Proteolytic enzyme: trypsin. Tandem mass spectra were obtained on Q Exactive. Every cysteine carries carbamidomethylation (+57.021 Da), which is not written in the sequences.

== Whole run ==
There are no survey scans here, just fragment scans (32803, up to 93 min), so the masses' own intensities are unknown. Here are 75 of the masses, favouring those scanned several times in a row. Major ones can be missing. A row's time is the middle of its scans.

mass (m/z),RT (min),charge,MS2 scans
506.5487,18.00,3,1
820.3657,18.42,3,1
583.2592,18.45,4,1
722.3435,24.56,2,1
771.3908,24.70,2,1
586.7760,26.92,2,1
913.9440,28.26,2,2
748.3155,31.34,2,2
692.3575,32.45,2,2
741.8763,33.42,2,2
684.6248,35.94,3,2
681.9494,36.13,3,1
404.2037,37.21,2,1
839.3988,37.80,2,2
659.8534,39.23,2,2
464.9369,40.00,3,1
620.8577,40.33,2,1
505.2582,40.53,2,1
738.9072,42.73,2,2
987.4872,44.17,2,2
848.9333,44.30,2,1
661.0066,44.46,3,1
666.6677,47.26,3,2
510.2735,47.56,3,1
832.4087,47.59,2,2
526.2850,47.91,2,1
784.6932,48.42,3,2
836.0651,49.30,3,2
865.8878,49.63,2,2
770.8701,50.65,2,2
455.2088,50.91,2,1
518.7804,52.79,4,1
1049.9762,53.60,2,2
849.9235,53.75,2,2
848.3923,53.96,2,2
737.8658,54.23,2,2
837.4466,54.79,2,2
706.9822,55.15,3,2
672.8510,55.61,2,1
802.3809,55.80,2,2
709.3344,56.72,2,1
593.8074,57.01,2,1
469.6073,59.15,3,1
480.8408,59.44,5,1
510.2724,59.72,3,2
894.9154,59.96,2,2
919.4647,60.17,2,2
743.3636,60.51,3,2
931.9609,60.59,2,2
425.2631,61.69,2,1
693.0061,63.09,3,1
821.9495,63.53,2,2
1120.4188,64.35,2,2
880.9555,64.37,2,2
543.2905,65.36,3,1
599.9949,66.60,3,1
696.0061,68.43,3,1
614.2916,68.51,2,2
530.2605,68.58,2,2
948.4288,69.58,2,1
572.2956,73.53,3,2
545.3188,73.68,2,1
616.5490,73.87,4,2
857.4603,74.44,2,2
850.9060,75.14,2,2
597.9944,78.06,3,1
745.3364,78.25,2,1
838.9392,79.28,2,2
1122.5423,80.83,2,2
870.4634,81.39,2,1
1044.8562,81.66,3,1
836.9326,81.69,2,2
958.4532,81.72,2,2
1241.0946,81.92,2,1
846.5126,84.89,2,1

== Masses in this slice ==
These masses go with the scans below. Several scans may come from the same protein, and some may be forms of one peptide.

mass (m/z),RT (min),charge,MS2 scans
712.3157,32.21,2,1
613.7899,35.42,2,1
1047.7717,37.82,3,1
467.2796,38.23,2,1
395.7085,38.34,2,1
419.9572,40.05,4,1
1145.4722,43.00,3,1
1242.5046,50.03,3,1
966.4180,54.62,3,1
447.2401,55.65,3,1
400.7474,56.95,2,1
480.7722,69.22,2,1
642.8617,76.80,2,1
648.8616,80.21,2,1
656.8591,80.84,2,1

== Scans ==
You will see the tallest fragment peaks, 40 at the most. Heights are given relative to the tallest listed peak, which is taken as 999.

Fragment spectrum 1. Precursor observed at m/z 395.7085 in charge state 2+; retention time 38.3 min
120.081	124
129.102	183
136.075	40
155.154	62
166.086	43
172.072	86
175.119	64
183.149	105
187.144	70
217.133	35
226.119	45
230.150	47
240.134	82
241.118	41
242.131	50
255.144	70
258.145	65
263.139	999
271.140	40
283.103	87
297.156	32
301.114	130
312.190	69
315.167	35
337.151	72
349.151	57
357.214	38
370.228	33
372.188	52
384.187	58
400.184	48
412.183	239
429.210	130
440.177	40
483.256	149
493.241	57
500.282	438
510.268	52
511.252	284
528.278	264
Shortlist:
1. KEGNVPF [near certain]
Explained peaks:
120.081	124	F immonium
129.102	183	unknown
136.075	40	unknown
155.154	62	unknown
166.086	43	y1+
172.072	86	int(GN)
175.119	64	unknown
183.149	105	unknown
187.144	70	unknown
217.133	35	unknown
226.119	45	unknown
230.150	47	a2+
240.134	82	b2-H2O+
241.118	41	b2-NH3+
242.131	50	unknown
255.144	70	unknown
258.145	65	b2+
263.139	999	y2+
271.140	40	int(GNV)
283.103	87	int(EGN-H2O)
297.156	32	b3-H2O+
301.114	130	int(EGN)
312.190	69	unknown
315.167	35	b3+
337.151	72	unknown
349.151	57	unknown
357.214	38	unknown
370.228	33	unknown
372.188	52	unknown
384.187	58	unknown
400.184	48	int(EGNV)
412.183	239	b4-NH3+
429.210	130	b4+
440.177	40	unknown
483.256	149	unknown
493.241	57	unknown
500.282	438	a5+
510.268	52	b5-H2O+
511.252	284	b5-NH3+
528.278	264	b5+

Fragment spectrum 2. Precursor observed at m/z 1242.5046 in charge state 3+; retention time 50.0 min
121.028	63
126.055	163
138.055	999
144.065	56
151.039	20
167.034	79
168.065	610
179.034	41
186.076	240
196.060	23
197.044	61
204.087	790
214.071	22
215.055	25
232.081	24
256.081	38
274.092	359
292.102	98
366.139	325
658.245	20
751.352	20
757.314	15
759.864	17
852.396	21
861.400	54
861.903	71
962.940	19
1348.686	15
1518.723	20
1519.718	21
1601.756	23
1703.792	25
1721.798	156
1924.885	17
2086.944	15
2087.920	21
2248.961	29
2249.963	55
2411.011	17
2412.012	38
Shortlist: unidentified

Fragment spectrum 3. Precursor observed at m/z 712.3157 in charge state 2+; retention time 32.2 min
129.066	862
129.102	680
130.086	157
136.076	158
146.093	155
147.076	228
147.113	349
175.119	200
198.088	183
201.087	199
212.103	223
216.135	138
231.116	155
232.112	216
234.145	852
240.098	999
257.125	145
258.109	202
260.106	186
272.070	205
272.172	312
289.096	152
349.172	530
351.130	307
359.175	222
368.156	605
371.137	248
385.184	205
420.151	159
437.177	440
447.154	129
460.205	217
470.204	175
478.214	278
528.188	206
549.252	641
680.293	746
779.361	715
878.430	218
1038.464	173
Shortlist:
1. EQQCVVMAEN[+0.9840]SK [near certain]
Explained peaks:
129.066	862	unknown
129.102	680	y1-H2O+
130.086	157	y1-NH3+
136.076	158	unknown
146.093	155	unknown
147.076	228	unknown
147.113	349	y1+
175.119	200	unknown
198.088	183	unknown
201.087	199	int(AE)
212.103	223	unknown
216.135	138	y2-H2O+
231.116	155	int(VM)
232.112	216	int(CV-CO)
234.145	852	y2+
240.098	999	b2-H2O+
257.125	145	int(QQ)
258.109	202	b2+
260.106	186	int(CV)
272.070	205	unknown
272.172	312	unknown
289.096	152	int(QC)
349.172	530	y3+
351.130	307	unknown
359.175	222	int(CVV)
368.156	605	b3-H2O+
371.137	248	unknown
385.184	205	unknown
420.151	159	unknown
437.177	440	unknown
447.154	129	int(MAEN[+0.9840])
460.205	217	y4-H2O+
470.204	175	unknown
478.214	278	y4+
528.188	206	b4-H2O+
549.252	641	y5+
680.293	746	y6+
779.361	715	y7+
878.430	218	y8+
1038.464	173	y9+

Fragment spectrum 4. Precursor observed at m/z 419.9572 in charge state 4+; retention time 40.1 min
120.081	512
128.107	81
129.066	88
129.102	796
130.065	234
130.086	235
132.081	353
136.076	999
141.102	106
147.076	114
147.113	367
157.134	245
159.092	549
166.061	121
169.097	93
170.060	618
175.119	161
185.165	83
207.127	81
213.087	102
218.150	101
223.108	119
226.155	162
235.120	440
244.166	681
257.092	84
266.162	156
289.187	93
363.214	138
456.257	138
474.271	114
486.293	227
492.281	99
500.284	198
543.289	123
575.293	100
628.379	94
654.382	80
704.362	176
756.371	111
Shortlist:
1. WSSSYPHKPN[+0.9840]FTPK [very likely]
Explained peaks:
120.081	512	F immonium
128.107	81	unknown
129.066	88	unknown
129.102	796	y1-H2O+
130.065	234	unknown
130.086	235	y1-NH3+
132.081	353	unknown
136.076	999	Y immonium
141.102	106	unknown
147.076	114	unknown
147.113	367	y1+
157.134	245	unknown
159.092	549	W immonium
166.061	121	unknown
169.097	93	unknown
170.060	618	unknown
175.119	161	unknown
185.165	83	unknown
207.127	81	unknown
213.087	102	unknown
218.150	101	unknown
223.108	119	unknown
226.155	162	y2-H2O+
235.120	440	unknown
244.166	681	y2+
257.092	84	unknown
266.162	156	unknown
289.187	93	unknown
363.214	138	int(PHK)
456.257	138	unknown
474.271	114	y4-H2O+
486.293	227	unknown
492.281	99	y4+
500.284	198	unknown
543.289	123	unknown
575.293	100	int(PHKPN[+0.9840])
628.379	94	unknown
654.382	80	unknown
704.362	176	y6+
756.371	111	unknown

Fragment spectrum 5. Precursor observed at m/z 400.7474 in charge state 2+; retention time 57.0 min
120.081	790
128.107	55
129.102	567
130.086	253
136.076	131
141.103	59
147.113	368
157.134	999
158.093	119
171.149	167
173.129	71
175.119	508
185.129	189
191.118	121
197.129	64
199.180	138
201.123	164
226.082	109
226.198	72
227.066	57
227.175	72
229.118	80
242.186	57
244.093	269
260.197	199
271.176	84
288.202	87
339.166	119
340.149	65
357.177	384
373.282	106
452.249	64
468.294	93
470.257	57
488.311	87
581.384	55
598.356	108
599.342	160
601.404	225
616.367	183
Shortlist:
1. ALAGDIIK [likely]
2. ENLALLK [long shot]
More than one peptide fits the precursor and some of the fragments.
Explained peaks (top candidate):
120.081	790	unknown
128.107	55	unknown
129.102	567	y1-H2O+
130.086	253	y1-NH3+
136.076	131	unknown
141.103	59	unknown
147.113	368	y1+
157.134	999	a2+
158.093	119	unknown
171.149	167	unknown
173.129	71	unknown
175.119	508	unknown
185.129	189	b2+
191.118	121	unknown
197.129	64	unknown
199.180	138	unknown
201.123	164	unknown
226.082	109	unknown
226.198	72	unknown
227.066	57	unknown
227.175	72	unknown
229.118	80	unknown
242.186	57	y2-H2O+
244.093	269	int(AGD)
260.197	199	y2+
271.176	84	unknown
288.202	87	unknown
339.166	119	unknown
340.149	65	unknown
357.177	384	int(LAGD)
373.282	106	y3+
452.249	64	unknown
468.294	93	unknown
470.257	57	unknown
488.311	87	y4+
581.384	55	unknown
598.356	108	y6-H2O+
599.342	160	y6-NH3+
601.404	225	unknown
616.367	183	y6+

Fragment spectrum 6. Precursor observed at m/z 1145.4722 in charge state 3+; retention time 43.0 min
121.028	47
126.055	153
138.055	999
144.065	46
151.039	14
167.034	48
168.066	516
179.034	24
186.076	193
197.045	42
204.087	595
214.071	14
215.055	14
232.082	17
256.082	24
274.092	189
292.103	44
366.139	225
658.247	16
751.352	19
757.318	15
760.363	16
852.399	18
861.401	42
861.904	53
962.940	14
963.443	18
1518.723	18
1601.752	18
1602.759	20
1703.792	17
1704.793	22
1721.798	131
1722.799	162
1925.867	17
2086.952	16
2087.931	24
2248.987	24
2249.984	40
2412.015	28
Shortlist: no peptide assigned

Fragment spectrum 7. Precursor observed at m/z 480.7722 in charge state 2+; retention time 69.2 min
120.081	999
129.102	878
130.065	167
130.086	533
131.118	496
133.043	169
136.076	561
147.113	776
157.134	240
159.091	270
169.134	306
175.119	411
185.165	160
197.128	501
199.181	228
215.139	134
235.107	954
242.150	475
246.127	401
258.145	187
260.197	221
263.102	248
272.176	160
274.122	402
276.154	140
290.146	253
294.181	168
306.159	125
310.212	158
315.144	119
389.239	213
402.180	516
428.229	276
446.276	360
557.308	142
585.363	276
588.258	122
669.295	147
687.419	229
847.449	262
Shortlist:
1. ICLQWLK [near certain]
Explained peaks:
120.081	999	unknown
129.102	878	y1-H2O+
130.065	167	unknown
130.086	533	y1-NH3+
131.118	496	unknown
133.043	169	C(cam) immonium
136.076	561	unknown
147.113	776	y1+
157.134	240	unknown
159.091	270	W immonium
169.134	306	unknown
175.119	411	unknown
185.165	160	unknown
197.128	501	unknown
199.181	228	unknown
215.139	134	unknown
235.107	954	unknown
242.150	475	unknown
246.127	401	a2+
258.145	187	unknown
260.197	221	y2+
263.102	248	unknown
272.176	160	unknown
274.122	402	b2+
276.154	140	unknown
290.146	253	unknown
294.181	168	unknown
306.159	125	unknown
310.212	158	unknown
315.144	119	unknown
389.239	213	unknown
402.180	516	int(CLQ)
428.229	276	int(LQW)
446.276	360	y3+
557.308	142	y4-NH3+
585.363	276	unknown
588.258	122	int(CLQW)
669.295	147	unknown
687.419	229	y5+
847.449	262	y6+

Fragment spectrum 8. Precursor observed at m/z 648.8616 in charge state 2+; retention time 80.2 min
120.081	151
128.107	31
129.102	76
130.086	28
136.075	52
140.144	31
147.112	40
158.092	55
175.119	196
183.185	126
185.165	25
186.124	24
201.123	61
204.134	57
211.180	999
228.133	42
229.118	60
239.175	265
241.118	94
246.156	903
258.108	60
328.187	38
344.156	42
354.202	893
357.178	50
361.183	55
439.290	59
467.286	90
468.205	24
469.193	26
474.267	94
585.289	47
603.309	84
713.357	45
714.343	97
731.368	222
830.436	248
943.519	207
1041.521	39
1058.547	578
Shortlist:
1. [+26.0157]-IVDLVQELDAR [very likely]
Explained peaks:
120.081	151	unknown
128.107	31	unknown
129.102	76	unknown
130.086	28	unknown
136.075	52	unknown
140.144	31	unknown
147.112	40	unknown
158.092	55	y1-NH3+
175.119	196	y1+
183.185	126	unknown
185.165	25	unknown
186.124	24	unknown
201.123	61	int(DL-CO)
204.134	57	unknown
211.180	999	a2+
228.133	42	int(VQ)
229.118	60	int(DL)
239.175	265	b2+
241.118	94	unknown
246.156	903	y2+
258.108	60	int(QE)
328.187	38	int(VDL)
344.156	42	y3-NH3+
354.202	893	b3+
357.178	50	int(VQE)
361.183	55	y3+
439.290	59	a4+
467.286	90	b4+
468.205	24	unknown
469.193	26	unknown
474.267	94	y4+
585.289	47	unknown
603.309	84	y5+
713.357	45	y6-H2O+
714.343	97	y6-NH3+
731.368	222	y6+
830.436	248	y7+
943.519	207	y8+
1041.521	39	y9-NH3+
1058.547	578	y9+

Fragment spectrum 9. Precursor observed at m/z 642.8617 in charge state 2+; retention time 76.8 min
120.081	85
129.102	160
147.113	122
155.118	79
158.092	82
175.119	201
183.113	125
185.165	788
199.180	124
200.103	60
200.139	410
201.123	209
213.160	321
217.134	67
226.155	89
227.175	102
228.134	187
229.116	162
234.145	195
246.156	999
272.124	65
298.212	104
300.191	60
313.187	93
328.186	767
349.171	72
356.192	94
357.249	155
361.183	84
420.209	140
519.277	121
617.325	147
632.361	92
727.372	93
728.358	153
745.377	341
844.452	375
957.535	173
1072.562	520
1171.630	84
Relative to scan 8, this peptide measures about 12.00 Da lighter. Recurring here: that scan's y1+, y2+ and y3+.
Shortlist:
1. IVDLVQE[+14.0157]LDAR [very likely]
Explained peaks:
120.081	85	unknown
129.102	160	unknown
147.113	122	unknown
155.118	79	unknown
158.092	82	y1-NH3+
175.119	201	y1+
183.113	125	unknown
185.165	788	a2+
199.180	124	unknown
200.103	60	unknown
200.139	410	int(VQ-CO)
201.123	209	int(DL-CO)
213.160	321	b2+
217.134	67	unknown
226.155	89	unknown
227.175	102	unknown
228.134	187	int(VQ)
229.116	162	int(DL)
234.145	195	unknown
246.156	999	y2+
272.124	65	int(QE[+14.0157])
298.212	104	unknown
300.191	60	a3+
313.187	93	unknown
328.186	767	b3+
349.171	72	unknown
356.192	94	unknown
357.249	155	unknown
361.183	84	y3+
420.209	140	unknown
519.277	121	unknown
617.325	147	y5+
632.361	92	unknown
727.372	93	y6-H2O+
728.358	153	y6-NH3+
745.377	341	y6+
844.452	375	y7+
957.535	173	y8+
1072.562	520	y9+
1171.630	84	y10+

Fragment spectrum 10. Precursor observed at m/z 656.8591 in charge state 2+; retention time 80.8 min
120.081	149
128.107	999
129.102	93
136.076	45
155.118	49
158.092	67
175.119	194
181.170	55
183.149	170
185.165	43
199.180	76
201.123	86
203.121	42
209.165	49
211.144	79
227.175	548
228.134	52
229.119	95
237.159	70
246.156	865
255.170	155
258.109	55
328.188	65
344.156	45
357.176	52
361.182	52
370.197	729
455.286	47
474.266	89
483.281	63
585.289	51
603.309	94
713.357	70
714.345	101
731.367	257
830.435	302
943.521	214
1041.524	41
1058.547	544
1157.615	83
Relative to scan 8, the neutral mass is about 16.00 Da heavier. Shared peaks include that scan's y2+, y3+, y4+, y5+, y6+, y7+, y8+ and y9+. Moved by the same mass: that scan's b2+ to 255.170, b3+ to 370.197, b4+ to 483.281.
Shortlist:
1. [+42.0106]-IVDLVQELDAR [likely]
Explained peaks:
120.081	149	unknown
128.107	999	a1+
129.102	93	unknown
136.076	45	unknown
155.118	49	unknown
158.092	67	y1-NH3+
175.119	194	y1+
181.170	55	unknown
183.149	170	unknown
185.165	43	unknown
199.180	76	unknown
201.123	86	int(DL-CO)
203.121	42	unknown
209.165	49	unknown
211.144	79	unknown
227.175	548	a2+
228.134	52	int(VQ)
229.119	95	int(DL)
237.159	70	b2-H2O+
246.156	865	y2+
255.170	155	b2+
258.109	55	int(QE)
328.188	65	int(VDL)
344.156	45	y3-NH3+
357.176	52	int(VQE)
361.182	52	y3+
370.197	729	b3+
455.286	47	a4+
474.266	89	y4+
483.281	63	b4+
585.289	51	unknown
603.309	94	y5+
713.357	70	y6-H2O+
714.345	101	y6-NH3+
731.367	257	y6+
830.435	302	y7+
943.521	214	y8+
1041.524	41	y9-NH3+
1058.547	544	y9+
1157.615	83	y10+

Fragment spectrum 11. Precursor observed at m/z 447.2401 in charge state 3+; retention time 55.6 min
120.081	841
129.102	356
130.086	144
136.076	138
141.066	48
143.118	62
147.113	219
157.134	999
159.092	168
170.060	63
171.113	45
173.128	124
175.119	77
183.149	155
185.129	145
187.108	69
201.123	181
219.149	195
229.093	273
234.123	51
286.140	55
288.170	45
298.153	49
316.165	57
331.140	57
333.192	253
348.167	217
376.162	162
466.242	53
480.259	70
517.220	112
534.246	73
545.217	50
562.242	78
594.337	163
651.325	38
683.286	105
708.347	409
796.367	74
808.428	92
Shortlist:
1. FVADVVDFRGSK [very likely]
Explained peaks:
120.081	841	F immonium
129.102	356	y1-H2O+
130.086	144	y1-NH3+
136.076	138	unknown
141.066	48	unknown
143.118	62	unknown
147.113	219	y1+
157.134	999	unknown
159.092	168	unknown
170.060	63	unknown
171.113	45	unknown
173.128	124	unknown
175.119	77	unknown
183.149	155	unknown
185.129	145	unknown
187.108	69	unknown
201.123	181	unknown
219.149	195	a2+
229.093	273	unknown
234.123	51	unknown
286.140	55	int(VAD)
288.170	45	unknown
298.153	49	unknown
316.165	57	unknown
331.140	57	unknown
333.192	253	unknown
348.167	217	unknown
376.162	162	unknown
466.242	53	unknown
480.259	70	unknown
517.220	112	unknown
534.246	73	unknown
545.217	50	unknown
562.242	78	unknown
594.337	163	y5+
651.325	38	unknown
683.286	105	unknown
708.347	409	unknown
796.367	74	unknown
808.428	92	y7+

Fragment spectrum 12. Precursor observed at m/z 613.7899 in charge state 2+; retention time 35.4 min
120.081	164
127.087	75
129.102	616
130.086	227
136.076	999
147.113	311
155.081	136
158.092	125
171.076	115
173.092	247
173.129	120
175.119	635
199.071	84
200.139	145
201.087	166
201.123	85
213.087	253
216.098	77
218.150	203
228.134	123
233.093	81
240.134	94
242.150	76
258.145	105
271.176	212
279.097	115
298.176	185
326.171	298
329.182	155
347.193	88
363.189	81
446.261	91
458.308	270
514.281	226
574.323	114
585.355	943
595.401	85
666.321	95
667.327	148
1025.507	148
Shortlist:
1. YDM[+15.9949]NIQVEAK [near certain]
Explained peaks:
120.081	164	unknown
127.087	75	unknown
129.102	616	y1-H2O+
130.086	227	y1-NH3+
136.076	999	Y immonium
147.113	311	y1+
155.081	136	unknown
158.092	125	unknown
171.076	115	unknown
173.092	247	unknown
173.129	120	unknown
175.119	635	unknown
199.071	84	unknown
200.139	145	y2-H2O+
201.087	166	unknown
201.123	85	y2-NH3+
213.087	253	unknown
216.098	77	unknown
218.150	203	y2+
228.134	123	unknown
233.093	81	unknown
240.134	94	unknown
242.150	76	unknown
258.145	105	unknown
271.176	212	unknown
279.097	115	b2+
298.176	185	unknown
326.171	298	unknown
329.182	155	y3-H2O+
347.193	88	y3+
363.189	81	unknown
446.261	91	y4+
458.308	270	unknown
514.281	226	unknown
574.323	114	y5+
585.355	943	unknown
595.401	85	unknown
666.321	95	unknown
667.327	148	unknown
1025.507	148	unknown

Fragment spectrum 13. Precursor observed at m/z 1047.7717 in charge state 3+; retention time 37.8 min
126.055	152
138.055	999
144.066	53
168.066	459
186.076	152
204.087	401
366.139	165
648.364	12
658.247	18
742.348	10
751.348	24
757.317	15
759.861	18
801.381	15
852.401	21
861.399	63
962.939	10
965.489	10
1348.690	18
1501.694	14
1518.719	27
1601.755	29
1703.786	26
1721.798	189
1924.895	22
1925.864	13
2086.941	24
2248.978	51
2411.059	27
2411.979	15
Shortlist:
1. EEDFHVN[+1622.5816]ATTTVR [very likely]
Explained peaks:
126.055	152	unknown
138.055	999	oxonium HexNAc fragment
144.066	53	oxonium HexNAc fragment
168.066	459	oxonium HexNAc-2H2O
186.076	152	oxonium HexNAc-H2O
204.087	401	oxonium HexNAc
366.139	165	oxonium HexHexNAc
648.364	12	y6+
658.247	18	b5+
742.348	10	unknown
751.348	24	unknown
757.317	15	b6+
759.861	18	Y0++
801.381	15	unknown
852.401	21	unknown
861.399	63	Y1++
962.939	10	Y2++
965.489	10	unknown
1348.690	18	unknown
1501.694	14	unknown
1518.719	27	Y0+
1601.755	29	unknown
1703.786	26	unknown
1721.798	189	Y1+
1924.895	22	Y2+
1925.864	13	unknown
2086.941	24	Y3+
2248.978	51	Y4+
2411.059	27	Y5+
2411.979	15	unknown

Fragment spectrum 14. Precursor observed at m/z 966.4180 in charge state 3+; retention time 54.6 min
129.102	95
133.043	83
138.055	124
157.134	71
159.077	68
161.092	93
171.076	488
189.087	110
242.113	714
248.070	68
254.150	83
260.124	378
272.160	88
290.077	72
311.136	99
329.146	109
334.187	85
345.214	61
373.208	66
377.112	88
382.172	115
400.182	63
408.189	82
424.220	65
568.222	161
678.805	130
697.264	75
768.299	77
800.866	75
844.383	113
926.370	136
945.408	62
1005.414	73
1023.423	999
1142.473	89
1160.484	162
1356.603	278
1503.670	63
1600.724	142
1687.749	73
Shortlist:
1. TSALSATSCESDSPFPVHPGTAECCTK [near certain]
Explained peaks:
129.102	95	y1-H2O+
133.043	83	C(cam) immonium
138.055	124	unknown
157.134	71	unknown
159.077	68	int(SA)
161.092	93	a2+
171.076	488	b2-H2O+
189.087	110	b2+
242.113	714	b3-H2O+
248.070	68	int(SC)
254.150	83	int(SAL-H2O)
260.124	378	b3+
272.160	88	int(SAL)
290.077	72	unknown
311.136	99	unknown
329.146	109	unknown
334.187	85	int(PVH)
345.214	61	a4+
373.208	66	b4+
377.112	88	int(SCE)
382.172	115	unknown
400.182	63	unknown
408.189	82	y3+
424.220	65	unknown
568.222	161	y4+
678.805	130	y12++
697.264	75	y5+
768.299	77	y6+
800.866	75	y14++
844.383	113	y15++
926.370	136	y8+
945.408	62	y17++
1005.414	73	y9-H2O+
1023.423	999	y9+
1142.473	89	y10-H2O+
1160.484	162	y10+
1356.603	278	y12+
1503.670	63	y13+
1600.724	142	y14+
1687.749	73	y15+

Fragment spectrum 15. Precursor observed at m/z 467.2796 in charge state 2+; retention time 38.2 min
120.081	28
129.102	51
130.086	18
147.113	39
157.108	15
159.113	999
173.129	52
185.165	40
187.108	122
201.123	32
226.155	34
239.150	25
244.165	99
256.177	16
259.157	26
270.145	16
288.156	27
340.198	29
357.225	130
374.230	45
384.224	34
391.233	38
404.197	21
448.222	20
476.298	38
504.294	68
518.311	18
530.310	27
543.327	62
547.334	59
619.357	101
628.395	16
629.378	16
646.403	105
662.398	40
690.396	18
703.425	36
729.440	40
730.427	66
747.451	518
Shortlist:
1. SVTVRFPK [near certain]
Explained peaks:
120.081	28	F immonium
129.102	51	y1-H2O+
130.086	18	y1-NH3+
147.113	39	y1+
157.108	15	unknown
159.113	999	a2+
173.129	52	int(VT-CO)
185.165	40	unknown
187.108	122	b2+
201.123	32	int(VT)
226.155	34	y2-H2O+
239.150	25	unknown
244.165	99	y2+
256.177	16	int(VR)
259.157	26	unknown
270.145	16	b3-H2O+
288.156	27	b3+
340.198	29	unknown
357.225	130	int(TVR)
374.230	45	y6++
384.224	34	unknown
391.233	38	y3+
404.197	21	unknown
448.222	20	unknown
476.298	38	unknown
504.294	68	int(TVRF)
518.311	18	unknown
530.310	27	y4-NH3+
543.327	62	b5+
547.334	59	y4+
619.357	101	unknown
628.395	16	unknown
629.378	16	y5-NH3+
646.403	105	y5+
662.398	40	a6+
690.396	18	b6+
703.425	36	unknown
729.440	40	y6-H2O+
730.427	66	y6-NH3+
747.451	518	y6+

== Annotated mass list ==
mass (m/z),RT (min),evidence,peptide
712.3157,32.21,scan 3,EQQCVVMAEN[+0.9840]SK
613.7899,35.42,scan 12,YDM[+15.9949]NIQVEAK
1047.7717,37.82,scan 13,EEDFHVN[+1622.5816]ATTTVR
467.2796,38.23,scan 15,SVTVRFPK
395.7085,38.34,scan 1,KEGNVPF
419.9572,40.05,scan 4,WSSSYPHKPN[+0.9840]FTPK
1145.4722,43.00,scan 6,no label
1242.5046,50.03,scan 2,no label
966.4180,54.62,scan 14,TSALSATSCESDSPFPVHPGTAECCTK
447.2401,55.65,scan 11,FVADVVDFRGSK
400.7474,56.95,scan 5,ALAGDIIK (uncertain)
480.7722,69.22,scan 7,ICLQWLK
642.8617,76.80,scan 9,IVDLVQE[+14.0157]LDAR
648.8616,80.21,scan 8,[+26.0157]-IVDLVQELDAR
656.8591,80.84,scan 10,[+42.0106]-IVDLVQELDAR (uncertain)